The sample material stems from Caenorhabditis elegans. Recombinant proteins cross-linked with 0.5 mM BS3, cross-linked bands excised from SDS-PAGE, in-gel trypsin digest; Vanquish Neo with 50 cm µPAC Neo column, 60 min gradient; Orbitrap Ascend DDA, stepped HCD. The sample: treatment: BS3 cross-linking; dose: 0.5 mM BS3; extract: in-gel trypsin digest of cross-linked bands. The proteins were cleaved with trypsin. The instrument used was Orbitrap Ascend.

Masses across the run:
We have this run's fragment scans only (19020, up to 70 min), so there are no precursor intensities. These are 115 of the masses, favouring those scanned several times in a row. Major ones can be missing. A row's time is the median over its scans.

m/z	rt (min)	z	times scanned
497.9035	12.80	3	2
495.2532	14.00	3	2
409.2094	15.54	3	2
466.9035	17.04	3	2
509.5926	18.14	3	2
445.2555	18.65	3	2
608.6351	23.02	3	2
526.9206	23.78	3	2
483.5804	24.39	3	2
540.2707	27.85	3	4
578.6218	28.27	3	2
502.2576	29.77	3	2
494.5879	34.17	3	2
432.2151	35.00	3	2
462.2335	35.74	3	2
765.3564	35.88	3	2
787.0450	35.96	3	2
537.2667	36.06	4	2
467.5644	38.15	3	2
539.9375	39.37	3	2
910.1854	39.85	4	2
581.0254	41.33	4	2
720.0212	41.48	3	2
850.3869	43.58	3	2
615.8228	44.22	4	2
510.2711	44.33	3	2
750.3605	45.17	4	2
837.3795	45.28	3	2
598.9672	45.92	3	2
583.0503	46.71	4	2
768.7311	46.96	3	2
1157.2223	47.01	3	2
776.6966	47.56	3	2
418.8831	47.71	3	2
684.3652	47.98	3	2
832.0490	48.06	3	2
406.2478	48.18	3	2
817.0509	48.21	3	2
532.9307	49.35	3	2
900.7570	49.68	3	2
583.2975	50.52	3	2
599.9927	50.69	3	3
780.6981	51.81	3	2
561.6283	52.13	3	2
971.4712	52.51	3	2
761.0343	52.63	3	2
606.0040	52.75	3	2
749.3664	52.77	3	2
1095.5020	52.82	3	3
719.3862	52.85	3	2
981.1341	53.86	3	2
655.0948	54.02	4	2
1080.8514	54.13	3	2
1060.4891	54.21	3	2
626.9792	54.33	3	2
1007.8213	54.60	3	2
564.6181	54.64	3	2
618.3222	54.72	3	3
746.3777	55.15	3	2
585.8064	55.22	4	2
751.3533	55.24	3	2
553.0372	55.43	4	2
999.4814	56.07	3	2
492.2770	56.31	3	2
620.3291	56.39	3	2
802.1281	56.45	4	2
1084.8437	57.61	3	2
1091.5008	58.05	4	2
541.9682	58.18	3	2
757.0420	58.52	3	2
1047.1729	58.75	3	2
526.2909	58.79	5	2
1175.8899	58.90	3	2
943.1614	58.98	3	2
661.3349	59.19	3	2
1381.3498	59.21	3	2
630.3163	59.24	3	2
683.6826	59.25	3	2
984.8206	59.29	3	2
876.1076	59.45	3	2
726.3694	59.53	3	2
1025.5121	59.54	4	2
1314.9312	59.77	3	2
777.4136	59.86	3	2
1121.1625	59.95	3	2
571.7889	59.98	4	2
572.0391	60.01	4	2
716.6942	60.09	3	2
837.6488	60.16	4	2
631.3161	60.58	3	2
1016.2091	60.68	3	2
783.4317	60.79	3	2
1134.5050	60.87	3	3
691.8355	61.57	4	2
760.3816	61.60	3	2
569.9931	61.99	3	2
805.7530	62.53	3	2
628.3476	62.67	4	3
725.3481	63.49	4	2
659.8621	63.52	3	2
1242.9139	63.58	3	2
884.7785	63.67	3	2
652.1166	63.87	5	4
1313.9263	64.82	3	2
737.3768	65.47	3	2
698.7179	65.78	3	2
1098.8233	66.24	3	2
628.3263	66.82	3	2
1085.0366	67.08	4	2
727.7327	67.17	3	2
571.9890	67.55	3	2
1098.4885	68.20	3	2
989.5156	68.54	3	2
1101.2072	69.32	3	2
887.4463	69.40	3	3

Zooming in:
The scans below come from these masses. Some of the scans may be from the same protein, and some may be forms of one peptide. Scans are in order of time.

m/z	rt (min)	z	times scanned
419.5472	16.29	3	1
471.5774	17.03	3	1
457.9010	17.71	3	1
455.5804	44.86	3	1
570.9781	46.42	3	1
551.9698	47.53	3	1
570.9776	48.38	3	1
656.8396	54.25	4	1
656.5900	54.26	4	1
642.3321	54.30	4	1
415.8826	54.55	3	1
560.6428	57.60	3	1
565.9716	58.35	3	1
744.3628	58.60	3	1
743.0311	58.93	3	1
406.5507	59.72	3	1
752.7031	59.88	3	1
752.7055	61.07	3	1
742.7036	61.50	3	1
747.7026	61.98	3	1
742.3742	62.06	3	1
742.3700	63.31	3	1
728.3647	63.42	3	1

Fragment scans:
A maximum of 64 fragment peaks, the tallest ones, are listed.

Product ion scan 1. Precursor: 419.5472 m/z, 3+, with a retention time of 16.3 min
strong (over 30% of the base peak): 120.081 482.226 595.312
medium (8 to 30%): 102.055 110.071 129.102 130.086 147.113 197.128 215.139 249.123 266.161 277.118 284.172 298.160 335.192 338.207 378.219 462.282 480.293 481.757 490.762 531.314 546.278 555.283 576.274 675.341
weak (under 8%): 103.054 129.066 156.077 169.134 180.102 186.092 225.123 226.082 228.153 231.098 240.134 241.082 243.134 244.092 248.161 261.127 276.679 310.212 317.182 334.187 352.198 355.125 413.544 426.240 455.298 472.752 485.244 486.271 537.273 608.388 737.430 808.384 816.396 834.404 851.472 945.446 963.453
Annotation:
| m/z | ion |
|---|---|
| 147.113 | y1 |
| 284.172 | y2 |
| 480.293 | y4 |
| 608.388 | y5 |
| 737.430 | y6 |
| 851.472 | y7 |
| 426.240 | y7^2+ |
| 490.762 | y8^2+ |
| 555.283 | y9^2+ |
| 277.118 | b2 |
| 129.102 | y1-18 |
| 130.086 | y1-17 |
| 266.161 | y2-18 |
| 462.282 | y4-18 |
| 481.757 | y8-18^2+ |
| 546.278 | y9-18^2+ |
| 249.123 | a2 |
| 413.544 | prec-18^3+ |
| 169.134 | int(PV-28) |
| 197.128 | int(PV) |
| 226.082 | int(EN-18) |
| 244.092 | int(EN) |
| 334.187 | int(PVH) |
| 102.055 | immonium E |
| 110.071 | immonium H |
| 120.081 | immonium F |
Rank 1: FEENEKPVHK - 99%

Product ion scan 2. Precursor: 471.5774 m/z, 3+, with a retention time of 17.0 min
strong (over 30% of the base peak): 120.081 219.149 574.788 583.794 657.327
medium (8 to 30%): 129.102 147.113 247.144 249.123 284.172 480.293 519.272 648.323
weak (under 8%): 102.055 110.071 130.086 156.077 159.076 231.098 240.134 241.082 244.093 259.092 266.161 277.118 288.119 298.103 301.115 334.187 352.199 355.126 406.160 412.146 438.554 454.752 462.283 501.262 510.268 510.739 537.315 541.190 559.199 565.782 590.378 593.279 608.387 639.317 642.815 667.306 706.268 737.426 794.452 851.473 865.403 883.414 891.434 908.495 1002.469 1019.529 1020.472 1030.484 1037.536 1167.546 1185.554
Compared with scan 1, the neutral mass is about 156.09 Da heavier. Shared peaks include that scan's y1, y2, y4 and y5.
Annotation:
| m/z | ion |
|---|---|
| 147.113 | y1 |
| 284.172 | y2 |
| 480.293 | y4 |
| 608.387 | y5 |
| 794.452 | y6 |
| 908.495 | y7 |
| 454.752 | y7^2+ |
| 1037.536 | y8 |
| 519.272 | y8^2+ |
| 583.794 | y9^2+ |
| 657.327 | y10^2+ |
| 438.554 | y10^3+ |
| 247.144 | b2 |
| 1030.484 | b8 |
| 129.102 | y1-18 |
| 130.086 | y1-17 |
| 266.161 | y2-18 |
| 462.283 | y4-18 |
| 1019.529 | y8-18 |
| 510.268 | y8-18^2+ |
| 574.788 | y9-18^2+ |
| 648.323 | y10-18^2+ |
| 219.149 | a2 |
| 231.098 | int(EE-28) |
| 241.082 | int(EE-18) |
| 244.093 | int(EN) |
| 249.123 | int(FE-28) |
| 259.092 | int(EE) |
| 277.118 | int(FE) |
| 301.115 | int(NE(cam)) |
| 334.187 | int(PVH) |
| 406.160 | int(FEE) |
| 559.199 | int(EENE(cam)) |
| 102.055 | immonium E |
| 110.071 | immonium H |
| 120.081 | immonium F |
Rank 1: VFEENE(cam)KPVHK - 70%

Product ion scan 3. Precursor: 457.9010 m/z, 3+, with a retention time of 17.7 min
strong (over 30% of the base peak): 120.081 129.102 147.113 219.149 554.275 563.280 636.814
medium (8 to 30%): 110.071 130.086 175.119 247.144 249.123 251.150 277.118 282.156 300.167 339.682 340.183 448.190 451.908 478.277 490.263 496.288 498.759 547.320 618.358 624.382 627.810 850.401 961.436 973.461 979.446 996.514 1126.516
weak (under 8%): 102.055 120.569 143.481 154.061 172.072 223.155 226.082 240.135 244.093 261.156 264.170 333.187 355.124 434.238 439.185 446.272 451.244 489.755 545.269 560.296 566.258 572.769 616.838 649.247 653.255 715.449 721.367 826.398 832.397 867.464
Annotation:
| m/z | ion |
|---|---|
| 147.113 | y1 |
| 300.167 | y2 |
| 496.288 | y4 |
| 624.382 | y5 |
| 867.464 | y7 |
| 434.238 | y7^2+ |
| 996.514 | y8 |
| 498.759 | y8^2+ |
| 563.280 | y9^2+ |
| 636.814 | y10^2+ |
| 247.144 | b2 |
| 973.461 | b8 |
| 129.102 | y1-18 |
| 130.086 | y1-17 |
| 282.156 | y2-18 |
| 478.277 | y4-18 |
| 240.135 | y4-17^2+ |
| 489.755 | y8-18^2+ |
| 554.275 | y9-18^2+ |
| 627.810 | y10-18^2+ |
| 219.149 | a2 |
| 226.082 | int(EN-18) |
| 244.093 | int(EN) |
| 249.123 | int(FE-28) |
| 277.118 | int(FE) |
| 102.055 | immonium E |
| 110.071 | immonium H |
| 120.081 | immonium F |
Rank 1: VFEENEKPVH(ox)K - 90%

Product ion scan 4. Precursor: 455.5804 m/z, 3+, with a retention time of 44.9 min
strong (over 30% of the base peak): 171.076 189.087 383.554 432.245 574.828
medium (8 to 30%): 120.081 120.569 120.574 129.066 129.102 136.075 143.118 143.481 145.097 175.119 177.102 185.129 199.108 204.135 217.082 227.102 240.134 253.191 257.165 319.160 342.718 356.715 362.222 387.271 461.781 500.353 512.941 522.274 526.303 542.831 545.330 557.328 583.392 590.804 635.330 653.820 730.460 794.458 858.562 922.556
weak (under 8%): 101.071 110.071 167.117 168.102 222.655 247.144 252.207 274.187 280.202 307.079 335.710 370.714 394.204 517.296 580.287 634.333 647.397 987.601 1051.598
Annotation:
| m/z | ion |
|---|---|
| 175.119 | y1 |
| 274.187 | y2 |
| 387.271 | y3 |
| 500.353 | y4 |
| 647.397 | y5 |
| 794.458 | y6 |
| 922.556 | y7 |
| 461.781 | y7^2+ |
| 1051.598 | y8 |
| 526.303 | y8^2+ |
| 574.828 | y9^2+ |
| 383.554 | y9^3+ |
| 217.082 | b2 |
| 583.392 | y5-64 |
| 730.460 | y6-64 |
| 987.601 | y8-64 |
| 517.296 | y8-18^2+ |
| 542.831 | y9-64^2+ |
| 189.087 | a2 |
| 120.081 | immonium F |
Rank 1: TDPEKFM(ox)LLVR - 99%

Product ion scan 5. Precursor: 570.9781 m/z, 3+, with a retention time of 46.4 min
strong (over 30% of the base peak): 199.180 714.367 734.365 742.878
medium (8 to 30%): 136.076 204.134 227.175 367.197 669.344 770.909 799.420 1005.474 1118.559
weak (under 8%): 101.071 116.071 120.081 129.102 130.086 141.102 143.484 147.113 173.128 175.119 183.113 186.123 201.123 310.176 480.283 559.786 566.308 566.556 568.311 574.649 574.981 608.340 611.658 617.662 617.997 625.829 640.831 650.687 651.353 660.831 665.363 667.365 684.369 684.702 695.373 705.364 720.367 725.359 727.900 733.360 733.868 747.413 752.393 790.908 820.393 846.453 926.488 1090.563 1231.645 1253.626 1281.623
Annotation: nothing assigned
Rank 1: no peptide assigned

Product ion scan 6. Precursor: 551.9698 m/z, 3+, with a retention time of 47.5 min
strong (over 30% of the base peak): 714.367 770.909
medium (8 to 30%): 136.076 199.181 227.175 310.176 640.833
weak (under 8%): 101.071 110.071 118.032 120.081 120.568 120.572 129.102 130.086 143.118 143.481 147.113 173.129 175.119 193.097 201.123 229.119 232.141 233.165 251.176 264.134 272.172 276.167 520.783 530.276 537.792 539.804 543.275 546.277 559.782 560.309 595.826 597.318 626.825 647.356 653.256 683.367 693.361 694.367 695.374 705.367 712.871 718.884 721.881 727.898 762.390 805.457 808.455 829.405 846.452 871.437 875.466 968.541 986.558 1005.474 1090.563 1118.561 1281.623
Annotation:
| m/z | ion |
|---|---|
| 147.113 | y1 |
| 310.176 | y2 |
| 276.167 | y4^2+ |
| 695.374 | y6 |
| 808.455 | y7 |
| 539.804 | y9^2+ |
| 597.318 | y10^2+ |
| 640.833 | y11^2+ |
| 714.367 | y12^2+ |
| 770.909 | y13^2+ |
| 227.175 | b2 |
| 846.452 | b7 |
| 129.102 | y1-18 |
| 130.086 | y1-17 |
| 705.367 | y12-18^2+ |
| 762.390 | y13-17^2+ |
| 199.181 | a2 |
| 173.129 | int(IS-28) |
| 201.123 | int(IS) |
| 101.071 | immonium Q |
| 120.081 | immonium F |
| 136.076 | immonium Y |
Rank 1: ILFSDRNISGQIYK - 99%

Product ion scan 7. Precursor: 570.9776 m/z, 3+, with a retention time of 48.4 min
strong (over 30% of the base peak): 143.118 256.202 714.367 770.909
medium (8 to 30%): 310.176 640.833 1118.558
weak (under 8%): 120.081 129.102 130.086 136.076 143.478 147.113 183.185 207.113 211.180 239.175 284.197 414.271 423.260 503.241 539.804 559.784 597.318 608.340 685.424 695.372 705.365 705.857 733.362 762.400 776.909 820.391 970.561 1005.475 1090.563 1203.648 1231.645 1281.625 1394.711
Compared with scan 6, the neutral mass is about 57.02 Da heavier. Recurring here: that scan's y1, y2, y6, y9^2+, y10^2+, y11^2+, y12^2+ and y13^2+. Shifted by that mass: that scan's b2 to 284.197.
Annotation:
| m/z | ion |
|---|---|
| 147.113 | y1 |
| 310.176 | y2 |
| 423.260 | y3 |
| 608.340 | y5 |
| 695.372 | y6 |
| 539.804 | y9^2+ |
| 597.318 | y10^2+ |
| 640.833 | y11^2+ |
| 714.367 | y12^2+ |
| 770.909 | y13^2+ |
| 284.197 | b2 |
| 129.102 | y1-18 |
| 130.086 | y1-17 |
| 705.365 | y12-18^2+ |
| 705.857 | y12-17^2+ |
| 762.400 | y13-17^2+ |
| 143.118 | a1 |
| 256.202 | a2 |
| 120.081 | immonium F |
| 136.076 | immonium Y |
Rank 1: (cam)-ILFSDRNISGQIYK - 85%

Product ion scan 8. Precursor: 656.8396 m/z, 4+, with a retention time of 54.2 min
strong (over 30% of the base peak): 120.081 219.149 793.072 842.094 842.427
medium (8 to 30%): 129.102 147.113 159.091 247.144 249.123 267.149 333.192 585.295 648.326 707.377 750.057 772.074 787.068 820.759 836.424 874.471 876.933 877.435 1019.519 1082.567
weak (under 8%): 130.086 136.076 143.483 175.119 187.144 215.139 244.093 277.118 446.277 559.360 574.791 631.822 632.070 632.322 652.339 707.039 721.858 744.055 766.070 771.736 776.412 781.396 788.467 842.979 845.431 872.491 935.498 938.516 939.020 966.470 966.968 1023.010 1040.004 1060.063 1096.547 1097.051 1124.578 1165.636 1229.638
Annotation:
| m/z | ion |
|---|---|
| 147.113 | y1 |
| 333.192 | y2 |
| 446.277 | y3 |
| 559.360 | y4 |
| 788.467 | y6 |
| 935.498 | y7 |
| 1082.567 | y8 |
| 1229.638 | y9 |
| 939.020 | y14^2+ |
| 707.377 | y16^3+ |
| 842.427 | y19^3+ |
| 632.070 | y19^4+ |
| 247.144 | b2 |
| 129.102 | y1-18 |
| 130.086 | y1-17 |
| 1165.636 | y9-64 |
| 219.149 | a2 |
| 652.339 | prec-18^4+ |
| 244.093 | int(EN) |
| 249.123 | int(FE-28) |
| 277.118 | int(FE) |
| 120.081 | immonium F |
| 159.091 | immonium W |
| 632.322 | y19^4+ isotope |
Rank 1: VFEENEKPVHK(cm)FFM(ox)TQIIWK - 20%; else VFEENEK(cm)PVHKFFM(ox)TQIIWK - 15%
Localization is not certain.

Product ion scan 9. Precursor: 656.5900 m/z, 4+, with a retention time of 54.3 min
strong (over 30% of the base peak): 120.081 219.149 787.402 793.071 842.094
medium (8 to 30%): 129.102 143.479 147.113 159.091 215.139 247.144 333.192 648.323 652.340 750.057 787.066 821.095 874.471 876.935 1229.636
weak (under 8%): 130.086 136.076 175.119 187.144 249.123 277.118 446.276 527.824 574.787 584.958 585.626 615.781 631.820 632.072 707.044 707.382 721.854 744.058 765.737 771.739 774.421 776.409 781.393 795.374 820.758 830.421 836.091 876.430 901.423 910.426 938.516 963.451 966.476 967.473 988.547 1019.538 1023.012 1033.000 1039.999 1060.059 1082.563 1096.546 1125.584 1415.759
Annotation:
| m/z | ion |
|---|---|
| 147.113 | y1 |
| 333.192 | y2 |
| 446.276 | y3 |
| 1082.563 | y8 |
| 1229.636 | y9 |
| 776.409 | y11^2+ |
| 874.471 | y13^2+ |
| 938.516 | y14^2+ |
| 1060.059 | y16^2+ |
| 707.044 | y16^3+ |
| 750.057 | y17^3+ |
| 793.071 | y18^3+ |
| 842.094 | y19^3+ |
| 631.820 | y19^4+ |
| 247.144 | b2 |
| 1033.000 | b16^2+ |
| 129.102 | y1-18 |
| 130.086 | y1-17 |
| 219.149 | a2 |
| 249.123 | int(FE-28) |
| 277.118 | int(FE) |
| 120.081 | immonium F |
| 159.091 | immonium W |
| 632.072 | y19^4+ isotope |
| 707.382 | y16^3+ isotope |
Rank 1: VFEENEKPVH(cam)KFFM(ox)TQIIWK - 35%; else VFEENEKPVHK(cam)FFM(ox)TQIIWK - 35%
Localization is not certain.

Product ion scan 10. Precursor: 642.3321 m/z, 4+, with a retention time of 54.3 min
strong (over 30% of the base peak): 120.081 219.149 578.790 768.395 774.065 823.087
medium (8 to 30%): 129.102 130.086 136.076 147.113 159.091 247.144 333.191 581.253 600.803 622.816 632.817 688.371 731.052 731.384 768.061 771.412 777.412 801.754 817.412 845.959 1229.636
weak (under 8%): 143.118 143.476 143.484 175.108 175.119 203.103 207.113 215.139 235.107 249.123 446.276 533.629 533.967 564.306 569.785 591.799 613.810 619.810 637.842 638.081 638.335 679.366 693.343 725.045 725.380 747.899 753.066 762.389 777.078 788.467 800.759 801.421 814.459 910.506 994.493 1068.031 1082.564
Annotation:
| m/z | ion |
|---|---|
| 147.113 | y1 |
| 333.191 | y2 |
| 446.276 | y3 |
| 788.467 | y6 |
| 1082.564 | y8 |
| 1229.636 | y9 |
| 679.366 | y10^2+ |
| 747.899 | y11^2+ |
| 845.959 | y13^2+ |
| 564.306 | y13^3+ |
| 731.052 | y17^3+ |
| 774.065 | y18^3+ |
| 823.087 | y19^3+ |
| 247.144 | b2 |
| 129.102 | y1-18 |
| 130.086 | y1-17 |
| 219.149 | a2 |
| 638.081 | prec-17^4+ |
| 120.081 | immonium F |
| 159.091 | immonium W |
| 638.335 | prec-17^4+ isotope |
| 731.384 | y17^3+ isotope |
Rank 1: VFEENEKPVHKFFM(ox)TQIIWK - 99%

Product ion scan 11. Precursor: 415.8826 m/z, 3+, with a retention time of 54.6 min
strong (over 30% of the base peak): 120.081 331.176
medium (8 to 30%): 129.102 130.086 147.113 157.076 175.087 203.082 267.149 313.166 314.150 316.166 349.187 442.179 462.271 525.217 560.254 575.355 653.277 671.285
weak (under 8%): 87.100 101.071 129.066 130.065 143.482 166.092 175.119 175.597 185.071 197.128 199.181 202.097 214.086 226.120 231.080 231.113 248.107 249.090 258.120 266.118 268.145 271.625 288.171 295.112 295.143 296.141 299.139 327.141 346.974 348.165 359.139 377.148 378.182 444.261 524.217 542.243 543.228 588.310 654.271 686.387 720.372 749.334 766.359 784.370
Annotation:
| m/z | ion |
|---|---|
| 147.113 | y1 |
| 349.187 | y2 |
| 462.271 | y3 |
| 575.355 | y4 |
| 295.143 | b2 |
| 442.179 | b3 |
| 543.228 | b4 |
| 671.285 | b5 |
| 784.370 | b6 |
| 129.102 | y1-18 |
| 130.086 | y1-17 |
| 331.176 | y2-18 |
| 444.261 | y3-18 |
| 686.387 | y5-17 |
| 378.182 | b3-64 |
| 525.217 | b4-18 |
| 653.277 | b5-18 |
| 720.372 | b6-64 |
| 766.359 | b6-18 |
| 267.149 | a2 |
| 359.139 | int(M(ox)TQ-18) |
| 377.148 | int(M(ox)TQ) |
| 524.217 | int(FM(ox)TQ) |
| 101.071 | immonium Q |
| 120.081 | immonium F |
Rank 1: FFM(ox)TQIIW(ox)K - 90%

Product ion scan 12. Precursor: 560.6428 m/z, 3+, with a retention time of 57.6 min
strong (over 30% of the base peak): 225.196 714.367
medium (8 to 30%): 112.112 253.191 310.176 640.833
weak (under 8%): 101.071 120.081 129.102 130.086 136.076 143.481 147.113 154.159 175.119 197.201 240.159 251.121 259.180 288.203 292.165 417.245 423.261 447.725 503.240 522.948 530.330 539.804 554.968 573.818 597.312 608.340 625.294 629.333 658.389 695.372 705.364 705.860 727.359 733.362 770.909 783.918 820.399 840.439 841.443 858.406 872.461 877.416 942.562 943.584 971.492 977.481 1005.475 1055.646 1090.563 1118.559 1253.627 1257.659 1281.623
Relative to scan 6, this peptide measures about 26.02 Da heavier. The peaks in common include scan 6's y1, y2, y6, y9^2+, y10^2+, y11^2+, y12^2+ and y13^2+. Moved by the same mass: scan 6's b2 to 253.191, b7 to 872.461.
Annotation:
| m/z | ion |
|---|---|
| 147.113 | y1 |
| 310.176 | y2 |
| 423.261 | y3 |
| 608.340 | y5 |
| 695.372 | y6 |
| 539.804 | y9^2+ |
| 597.312 | y10^2+ |
| 640.833 | y11^2+ |
| 714.367 | y12^2+ |
| 770.909 | y13^2+ |
| 253.191 | b2 |
| 872.461 | b7 |
| 1257.659 | b11 |
| 629.333 | b11^2+ |
| 129.102 | y1-18 |
| 130.086 | y1-17 |
| 292.165 | y2-18 |
| 705.364 | y12-18^2+ |
| 705.860 | y12-17^2+ |
| 112.112 | a1 |
| 225.196 | a2 |
| 554.968 | prec-17^3+ |
| 101.071 | immonium Q |
| 120.081 | immonium F |
| 136.076 | immonium Y |
Rank 1: (+26)-ILFSDRNISGQIYK - 75%

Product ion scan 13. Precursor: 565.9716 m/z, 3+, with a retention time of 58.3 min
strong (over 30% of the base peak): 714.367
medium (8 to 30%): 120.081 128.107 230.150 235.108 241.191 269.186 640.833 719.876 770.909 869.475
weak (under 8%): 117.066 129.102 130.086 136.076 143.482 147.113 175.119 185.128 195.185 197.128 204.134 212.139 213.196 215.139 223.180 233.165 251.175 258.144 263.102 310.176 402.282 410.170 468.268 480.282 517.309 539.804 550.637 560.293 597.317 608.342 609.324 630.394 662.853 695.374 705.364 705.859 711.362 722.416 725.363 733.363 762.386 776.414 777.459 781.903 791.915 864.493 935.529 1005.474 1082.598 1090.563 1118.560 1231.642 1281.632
Compared with scan 7, the neutral mass is about 15.02 Da lighter. Shared peaks include scan 7's y2, y5, y6, y9^2+, y10^2+, y11^2+, y12^2+ and y13^2+. Moved by the same mass: that scan's b2 to 269.186.
Annotation:
| m/z | ion |
|---|---|
| 147.113 | y1 |
| 310.176 | y2 |
| 608.342 | y5 |
| 695.374 | y6 |
| 539.804 | y9^2+ |
| 597.317 | y10^2+ |
| 640.833 | y11^2+ |
| 714.367 | y12^2+ |
| 770.909 | y13^2+ |
| 269.186 | b2 |
| 129.102 | y1-18 |
| 130.086 | y1-17 |
| 705.364 | y12-18^2+ |
| 705.859 | y12-17^2+ |
| 251.175 | b2-18 |
| 128.107 | a1 |
| 241.191 | a2 |
| 560.293 | prec-17^3+ |
| 235.108 | int(FS) |
| 258.144 | int(ISG) |
| 120.081 | immonium F |
| 136.076 | immonium Y |
Rank 1: (ac)-ILFSDRNISGQIYK - 80%

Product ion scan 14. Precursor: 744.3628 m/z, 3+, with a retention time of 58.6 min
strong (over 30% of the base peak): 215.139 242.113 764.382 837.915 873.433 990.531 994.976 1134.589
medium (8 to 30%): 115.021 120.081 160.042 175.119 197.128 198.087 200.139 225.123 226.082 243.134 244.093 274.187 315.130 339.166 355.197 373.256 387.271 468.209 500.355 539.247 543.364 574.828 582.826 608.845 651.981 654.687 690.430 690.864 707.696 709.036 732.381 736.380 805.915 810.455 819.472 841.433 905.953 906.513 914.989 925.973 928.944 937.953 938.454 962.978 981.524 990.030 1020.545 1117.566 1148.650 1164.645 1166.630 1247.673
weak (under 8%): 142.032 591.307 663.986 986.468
Against scan 4, the neutral mass is about 866.35 Da heavier. Recurring here: that scan's y1, y2, y3 and y4.
Annotation:
| m/z | ion |
|---|---|
| 175.119 | y1 |
| 274.187 | y2 |
| 387.271 | y3 |
| 500.355 | y4 |
| 810.455 | y6 |
| 1164.645 | y9 |
| 582.826 | y9^2+ |
| 690.864 | y11^2+ |
| 764.382 | y12^2+ |
| 837.915 | y13^2+ |
| 873.433 | y14^2+ |
| 937.953 | y15^2+ |
| 994.976 | y16^2+ |
| 243.134 | b2 |
| 732.381 | y12-64^2+ |
| 805.915 | y13-64^2+ |
| 841.433 | y14-64^2+ |
| 905.953 | y15-64^2+ |
| 928.944 | y15-18^2+ |
| 962.978 | y16-64^2+ |
| 986.468 | y16-17^2+ |
| 225.123 | b2-18 |
| 339.166 | b3-18 |
| 468.209 | b4-18 |
| 539.247 | b5-18 |
| 215.139 | a2 |
| 226.082 | int(NE-18) |
| 244.093 | int(NE) |
| 315.130 | int(NEA) |
| 355.197 | int(PEK) |
| 120.081 | immonium F |
| 938.454 | y15^2+ isotope |
Rank 1: EINEAFM(ox)TDPEKFM(diox)LLVR - 90%

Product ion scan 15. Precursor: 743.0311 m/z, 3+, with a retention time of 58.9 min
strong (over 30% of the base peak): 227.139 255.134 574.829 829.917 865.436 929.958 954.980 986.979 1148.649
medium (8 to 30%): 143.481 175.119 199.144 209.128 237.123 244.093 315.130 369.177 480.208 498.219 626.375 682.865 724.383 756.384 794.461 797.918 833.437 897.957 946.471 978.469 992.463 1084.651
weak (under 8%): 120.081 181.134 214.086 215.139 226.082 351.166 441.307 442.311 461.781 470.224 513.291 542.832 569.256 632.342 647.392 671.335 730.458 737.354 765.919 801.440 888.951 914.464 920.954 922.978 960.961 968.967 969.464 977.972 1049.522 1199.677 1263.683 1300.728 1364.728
Annotation: nothing assigned
Rank 1: unassigned

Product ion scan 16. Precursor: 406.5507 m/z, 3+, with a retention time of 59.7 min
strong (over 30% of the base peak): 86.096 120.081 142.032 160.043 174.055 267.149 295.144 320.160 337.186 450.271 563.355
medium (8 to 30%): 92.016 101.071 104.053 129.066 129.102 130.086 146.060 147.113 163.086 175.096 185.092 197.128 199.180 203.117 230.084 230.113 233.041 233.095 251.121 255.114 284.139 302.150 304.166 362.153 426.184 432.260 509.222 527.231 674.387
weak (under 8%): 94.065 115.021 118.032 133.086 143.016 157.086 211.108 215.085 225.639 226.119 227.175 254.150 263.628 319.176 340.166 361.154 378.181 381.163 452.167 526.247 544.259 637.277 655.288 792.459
Annotation:
| m/z | ion |
|---|---|
| 147.113 | y1 |
| 337.186 | y2 |
| 450.271 | y3 |
| 225.639 | y3^2+ |
| 563.355 | y4 |
| 792.459 | y6 |
| 295.144 | b2 |
| 426.184 | b3 |
| 527.231 | b4 |
| 655.288 | b5 |
| 129.102 | y1-18 |
| 130.086 | y1-17 |
| 319.176 | y2-18 |
| 320.160 | y2-17 |
| 432.260 | y3-18 |
| 674.387 | y5-17 |
| 509.222 | b4-18 |
| 637.277 | b5-18 |
| 267.149 | a2 |
| 199.180 | int(II-28) |
| 215.085 | int(MT-18) |
| 227.175 | int(II) |
| 230.113 | int(TQ) |
| 233.095 | int(MT) |
| 304.166 | int(IW(kyn)) |
| 361.154 | int(MTQ) |
| 86.096 | immonium L/I |
| 101.071 | immonium Q |
| 104.053 | immonium M |
| 120.081 | immonium F |
Rank 1: FFMTQIIW(kyn)K - 90%

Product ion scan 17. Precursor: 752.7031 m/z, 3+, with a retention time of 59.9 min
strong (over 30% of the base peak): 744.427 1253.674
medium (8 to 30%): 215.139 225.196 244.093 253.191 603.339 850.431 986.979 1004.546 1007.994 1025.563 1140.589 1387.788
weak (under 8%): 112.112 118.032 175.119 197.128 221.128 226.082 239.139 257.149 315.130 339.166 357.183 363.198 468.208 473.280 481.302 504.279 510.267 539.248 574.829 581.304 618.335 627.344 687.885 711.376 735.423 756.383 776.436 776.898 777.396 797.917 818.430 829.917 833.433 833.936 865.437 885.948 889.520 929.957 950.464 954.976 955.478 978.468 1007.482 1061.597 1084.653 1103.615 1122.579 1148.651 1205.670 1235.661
Annotation:
| m/z | ion |
|---|---|
| 175.119 | y1 |
| 1205.670 | y9 |
| 603.339 | y9^2+ |
| 711.376 | y11^2+ |
| 776.898 | y12^2+ |
| 850.431 | y13^2+ |
| 885.948 | y14^2+ |
| 950.464 | y15^2+ |
| 1007.482 | y16^2+ |
| 818.430 | y13-64^2+ |
| 339.166 | b3-18 |
| 468.208 | b4-18 |
| 539.248 | b5-18 |
| 215.139 | a2 |
| 777.396 | y12^2+ isotope |
Rank 1: EINEAFMTDPEK(cam)FM(ox)LLVR - 20%; else EINEAFMTDPE(cam)KFM(ox)LLVR - 10%; else EINEAFMTD(cam)PEKFM(ox)LLVR - 5%
Localization is not certain.

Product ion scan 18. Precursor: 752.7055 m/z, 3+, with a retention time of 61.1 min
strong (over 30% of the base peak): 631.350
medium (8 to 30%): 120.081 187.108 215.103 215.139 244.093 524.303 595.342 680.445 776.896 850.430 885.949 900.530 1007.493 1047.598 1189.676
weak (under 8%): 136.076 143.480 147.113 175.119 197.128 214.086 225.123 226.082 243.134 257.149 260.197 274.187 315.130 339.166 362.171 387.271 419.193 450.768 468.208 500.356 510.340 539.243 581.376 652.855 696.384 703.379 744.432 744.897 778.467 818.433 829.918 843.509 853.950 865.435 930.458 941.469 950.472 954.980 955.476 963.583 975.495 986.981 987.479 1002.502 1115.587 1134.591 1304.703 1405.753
Compared with scan 14, this peptide measures about 25.03 Da heavier. Recurring here: scan 14's b2, y1, y2, y3 and y4. Shifted by that mass, divided by the ion's charge: that scan's y9 to 1189.676, y9^2+ to 595.342, y11^2+ to 703.379, y12^2+ to 776.896, y13^2+ to 850.430.
Annotation:
| m/z | ion |
|---|---|
| 175.119 | y1 |
| 274.187 | y2 |
| 387.271 | y3 |
| 500.356 | y4 |
| 778.467 | y6 |
| 963.583 | y7 |
| 1189.676 | y9 |
| 595.342 | y9^2+ |
| 1304.703 | y10 |
| 652.855 | y10^2+ |
| 1405.753 | y11 |
| 703.379 | y11^2+ |
| 776.896 | y12^2+ |
| 850.430 | y13^2+ |
| 885.949 | y14^2+ |
| 950.472 | y15^2+ |
| 1007.493 | y16^2+ |
| 243.134 | b2 |
| 744.897 | y12-64^2+ |
| 818.433 | y13-64^2+ |
| 853.950 | y14-64^2+ |
| 941.469 | y15-18^2+ |
| 975.495 | y16-64^2+ |
| 225.123 | b2-18 |
| 339.166 | b3-18 |
| 468.208 | b4-18 |
| 539.243 | b5-18 |
| 215.139 | a2 |
| 315.130 | int(NEA) |
| 120.081 | immonium F |
Rank 1: EINEAFM(ox)TDPEK(cam)FMLLVR - 85%

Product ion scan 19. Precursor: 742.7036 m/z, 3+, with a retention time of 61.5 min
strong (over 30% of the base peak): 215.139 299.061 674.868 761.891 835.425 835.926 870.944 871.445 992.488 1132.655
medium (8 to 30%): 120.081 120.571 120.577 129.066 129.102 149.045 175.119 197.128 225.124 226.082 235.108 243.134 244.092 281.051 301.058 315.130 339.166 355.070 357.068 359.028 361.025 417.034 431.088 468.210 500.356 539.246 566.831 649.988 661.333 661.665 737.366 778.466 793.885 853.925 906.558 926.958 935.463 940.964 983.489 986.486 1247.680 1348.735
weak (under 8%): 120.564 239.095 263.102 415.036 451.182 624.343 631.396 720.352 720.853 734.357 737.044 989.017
Annotation: nothing assigned
Rank 1: unknown

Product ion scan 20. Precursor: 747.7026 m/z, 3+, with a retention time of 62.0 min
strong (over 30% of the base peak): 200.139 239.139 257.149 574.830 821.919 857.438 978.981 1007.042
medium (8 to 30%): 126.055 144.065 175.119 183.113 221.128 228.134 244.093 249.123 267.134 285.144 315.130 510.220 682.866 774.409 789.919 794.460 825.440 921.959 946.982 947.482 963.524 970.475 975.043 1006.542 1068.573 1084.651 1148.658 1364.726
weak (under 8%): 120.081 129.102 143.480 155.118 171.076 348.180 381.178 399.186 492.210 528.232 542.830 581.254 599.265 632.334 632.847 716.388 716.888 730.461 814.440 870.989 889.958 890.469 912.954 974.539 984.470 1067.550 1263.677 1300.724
Annotation:
| m/z | ion |
|---|---|
| 175.119 | y1 |
| 794.460 | y6 |
| 1148.658 | y9 |
| 574.830 | y9^2+ |
| 1263.677 | y10 |
| 1364.726 | y11 |
| 682.866 | y11^2+ |
| 821.919 | y13^2+ |
| 857.438 | y14^2+ |
| 921.959 | y15^2+ |
| 978.981 | y16^2+ |
| 285.144 | b2 |
| 399.186 | b3 |
| 528.232 | b4 |
| 599.265 | b5 |
| 730.461 | y6-64 |
| 1084.651 | y9-64 |
| 542.830 | y9-64^2+ |
| 1300.724 | y11-64 |
| 789.919 | y13-64^2+ |
| 825.440 | y14-64^2+ |
| 889.958 | y15-64^2+ |
| 912.954 | y15-18^2+ |
| 946.982 | y16-64^2+ |
| 970.475 | y16-17^2+ |
| 267.134 | b2-18 |
| 381.178 | b3-18 |
| 510.220 | b4-18 |
| 581.254 | b5-18 |
| 144.065 | a1 |
| 257.149 | a2 |
| 200.139 | int(IN-28) |
| 228.134 | int(IN) |
| 244.093 | int(NE) |
| 315.130 | int(NEA) |
| 120.081 | immonium F |
| 947.482 | y16-64^2+ isotope |
Rank 1: (ac)-EINEAFMTDPEKFM(ox)LLVR - 35%

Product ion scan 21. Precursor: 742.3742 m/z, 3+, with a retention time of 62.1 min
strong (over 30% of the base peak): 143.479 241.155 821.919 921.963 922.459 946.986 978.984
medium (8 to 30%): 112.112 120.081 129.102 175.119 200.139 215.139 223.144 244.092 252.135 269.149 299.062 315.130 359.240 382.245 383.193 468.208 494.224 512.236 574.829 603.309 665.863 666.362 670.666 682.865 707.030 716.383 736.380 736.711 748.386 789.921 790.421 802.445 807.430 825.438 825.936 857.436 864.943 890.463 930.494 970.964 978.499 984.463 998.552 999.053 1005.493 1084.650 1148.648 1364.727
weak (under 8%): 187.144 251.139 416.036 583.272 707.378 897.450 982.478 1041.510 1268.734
Annotation:
| m/z | ion |
|---|---|
| 175.119 | y1 |
| 1148.648 | y9 |
| 574.829 | y9^2+ |
| 1364.727 | y11 |
| 682.865 | y11^2+ |
| 748.386 | y12^2+ |
| 821.919 | y13^2+ |
| 857.436 | y14^2+ |
| 921.963 | y15^2+ |
| 978.984 | y16^2+ |
| 269.149 | b2 |
| 383.193 | b3 |
| 512.236 | b4 |
| 583.272 | b5 |
| 1084.650 | y9-64 |
| 716.383 | y12-64^2+ |
| 789.921 | y13-64^2+ |
| 825.438 | y14-64^2+ |
| 946.986 | y16-64^2+ |
| 251.139 | b2-18 |
| 494.224 | b4-18 |
| 241.155 | a2 |
| 244.092 | int(NE) |
| 315.130 | int(NEA) |
| 120.081 | immonium F |
| 790.421 | y13-64^2+ isotope |
| 825.936 | y14-64^2+ isotope |
| 922.459 | y15^2+ isotope |
Rank 1: (+26)-EINEAFMTDPEKFM(ox)LLVR - 35%

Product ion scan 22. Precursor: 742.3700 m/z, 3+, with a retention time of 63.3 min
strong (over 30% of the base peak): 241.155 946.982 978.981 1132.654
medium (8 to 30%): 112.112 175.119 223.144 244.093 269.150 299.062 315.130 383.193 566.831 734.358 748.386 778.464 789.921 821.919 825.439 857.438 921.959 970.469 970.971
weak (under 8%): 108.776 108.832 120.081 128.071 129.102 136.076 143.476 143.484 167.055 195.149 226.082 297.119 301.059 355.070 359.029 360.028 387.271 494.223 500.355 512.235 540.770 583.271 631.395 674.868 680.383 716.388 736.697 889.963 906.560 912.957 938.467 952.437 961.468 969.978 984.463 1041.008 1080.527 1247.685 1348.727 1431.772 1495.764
Compared with scan 18, this peptide measures about 31.01 Da lighter. Shared peaks include that scan's y1, y3, y4 and y6.
Annotation:
| m/z | ion |
|---|---|
| 175.119 | y1 |
| 387.271 | y3 |
| 500.355 | y4 |
| 631.395 | y5 |
| 778.464 | y6 |
| 906.560 | y7 |
| 1132.654 | y9 |
| 566.831 | y9^2+ |
| 1247.685 | y10 |
| 1348.727 | y11 |
| 674.868 | y11^2+ |
| 1495.764 | y12 |
| 748.386 | y12^2+ |
| 821.919 | y13^2+ |
| 857.438 | y14^2+ |
| 921.959 | y15^2+ |
| 978.981 | y16^2+ |
| 269.150 | b2 |
| 383.193 | b3 |
| 512.235 | b4 |
| 583.271 | b5 |
| 1431.772 | y12-64 |
| 716.388 | y12-64^2+ |
| 789.921 | y13-64^2+ |
| 825.439 | y14-64^2+ |
| 889.963 | y15-64^2+ |
| 912.957 | y15-18^2+ |
| 946.982 | y16-64^2+ |
| 969.978 | y16-18^2+ |
| 970.469 | y16-17^2+ |
| 494.223 | b4-18 |
| 128.071 | a1 |
| 241.155 | a2 |
| 736.697 | prec-17^3+ |
| 226.082 | int(NE-18) |
| 244.093 | int(NE) |
| 297.119 | int(NEA-18) |
| 315.130 | int(NEA) |
| 120.081 | immonium F |
| 970.971 | y16-17^2+ isotope |
Rank 1: (+26)-EINEAFM(ox)TDPEKFMLLVR - 90%

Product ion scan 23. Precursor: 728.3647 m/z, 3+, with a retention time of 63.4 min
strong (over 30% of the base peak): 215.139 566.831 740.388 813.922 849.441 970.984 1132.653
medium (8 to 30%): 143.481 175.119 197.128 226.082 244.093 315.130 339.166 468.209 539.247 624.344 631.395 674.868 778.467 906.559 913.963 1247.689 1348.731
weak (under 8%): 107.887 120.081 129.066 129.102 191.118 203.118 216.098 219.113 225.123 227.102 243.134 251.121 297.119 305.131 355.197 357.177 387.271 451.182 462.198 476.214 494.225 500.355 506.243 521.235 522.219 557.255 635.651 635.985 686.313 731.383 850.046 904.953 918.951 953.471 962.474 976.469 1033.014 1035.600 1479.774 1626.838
Relative to scan 18, the neutral mass is about 73.02 Da lighter. The peaks in common include that scan's b2, y1, y3, y4 and y6. Shifted by that mass, divided by the ion's charge: that scan's y12^2+ to 740.388, y13^2+ to 813.922, y14^2+ to 849.441, y15^2+ to 913.963, y16^2+ to 970.984.
Annotation:
| m/z | ion |
|---|---|
| 175.119 | y1 |
| 387.271 | y3 |
| 500.355 | y4 |
| 631.395 | y5 |
| 778.467 | y6 |
| 906.559 | y7 |
| 1035.600 | y8 |
| 1132.653 | y9 |
| 566.831 | y9^2+ |
| 1247.689 | y10 |
| 624.344 | y10^2+ |
| 1348.731 | y11 |
| 674.868 | y11^2+ |
| 1479.774 | y12 |
| 740.388 | y12^2+ |
| 1626.838 | y13 |
| 813.922 | y13^2+ |
| 849.441 | y14^2+ |
| 913.963 | y15^2+ |
| 970.984 | y16^2+ |
| 243.134 | b2 |
| 357.177 | b3 |
| 557.255 | b5 |
| 731.383 | y12-18^2+ |
| 904.953 | y15-18^2+ |
| 962.474 | y16-17^2+ |
| 225.123 | b2-18 |
| 339.166 | b3-18 |
| 468.209 | b4-18 |
| 539.247 | b5-18 |
| 686.313 | b6-18 |
| 215.139 | a2 |
| 191.118 | int(AF-28) |
| 216.098 | int(NE-28) |
| 219.113 | int(AF) |
| 226.082 | int(NE-18) |
| 227.102 | int(PE) |
| 244.093 | int(NE) |
| 297.119 | int(NEA-18) |
| 315.130 | int(NEA) |
| 355.197 | int(PEK) |
| 462.198 | int(NEAF) |
| 120.081 | immonium F |
Rank 1: EINEAFMTDPEKFMLLVR - 99%

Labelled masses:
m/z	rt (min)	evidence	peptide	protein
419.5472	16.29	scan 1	FEENEKPVHK	sdc-3
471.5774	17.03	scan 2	VFEENE(cam)KPVHK (uncertain)	sdc-3, if the peptide is right
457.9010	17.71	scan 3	VFEENEKPVH(ox)K	sdc-3
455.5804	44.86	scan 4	TDPEKFM(ox)LLVR	sdc-3
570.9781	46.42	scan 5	no label	-
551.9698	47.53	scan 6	ILFSDRNISGQIYK	sdc-3
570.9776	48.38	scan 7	(cam)-ILFSDRNISGQIYK	sdc-3
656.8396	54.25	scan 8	VFEENEKPVHK(cm)FFM(ox)TQIIWK (only a guess)	sdc-3, if the peptide is right
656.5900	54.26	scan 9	VFEENEKPVH(cam)KFFM(ox)TQIIWK (only a guess)	sdc-3, if the peptide is right
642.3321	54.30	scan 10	VFEENEKPVHKFFM(ox)TQIIWK	sdc-3
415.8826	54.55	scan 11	FFM(ox)TQIIW(ox)K	sdc-3
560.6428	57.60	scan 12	(+26)-ILFSDRNISGQIYK (uncertain)	sdc-3, if the peptide is right
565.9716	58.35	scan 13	(ac)-ILFSDRNISGQIYK (uncertain)	sdc-3, if the peptide is right
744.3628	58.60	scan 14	EINEAFM(ox)TDPEKFM(diox)LLVR	sdc-3
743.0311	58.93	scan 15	no label	-
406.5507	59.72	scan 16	FFMTQIIW(kyn)K	sdc-3
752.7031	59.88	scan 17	EINEAFMTDPEK(cam)FM(ox)LLVR (only a guess)	sdc-3, if the peptide is right
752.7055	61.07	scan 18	EINEAFM(ox)TDPEK(cam)FMLLVR	sdc-3
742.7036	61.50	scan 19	no label	-
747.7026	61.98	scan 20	(ac)-EINEAFMTDPEKFM(ox)LLVR (only a guess)	sdc-3, if the peptide is right
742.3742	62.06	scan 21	(+26)-EINEAFMTDPEKFM(ox)LLVR (only a guess)	sdc-3, if the peptide is right
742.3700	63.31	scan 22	(+26)-EINEAFM(ox)TDPEKFMLLVR	sdc-3
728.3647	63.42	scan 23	EINEAFMTDPEKFMLLVR	sdc-3

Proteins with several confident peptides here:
- Scans 1, 3, 4, 6, 7, 10, 11, 14, 16, 18, 22 and 23: 7 peptides of Zinc finger protein sdc-3 (sdc-3, P34706). These scans cover residues 1802-1853 of its 2150 residues. Scans 2, 8, 9, 12, 13, 17, 20 and 21 may belong here too.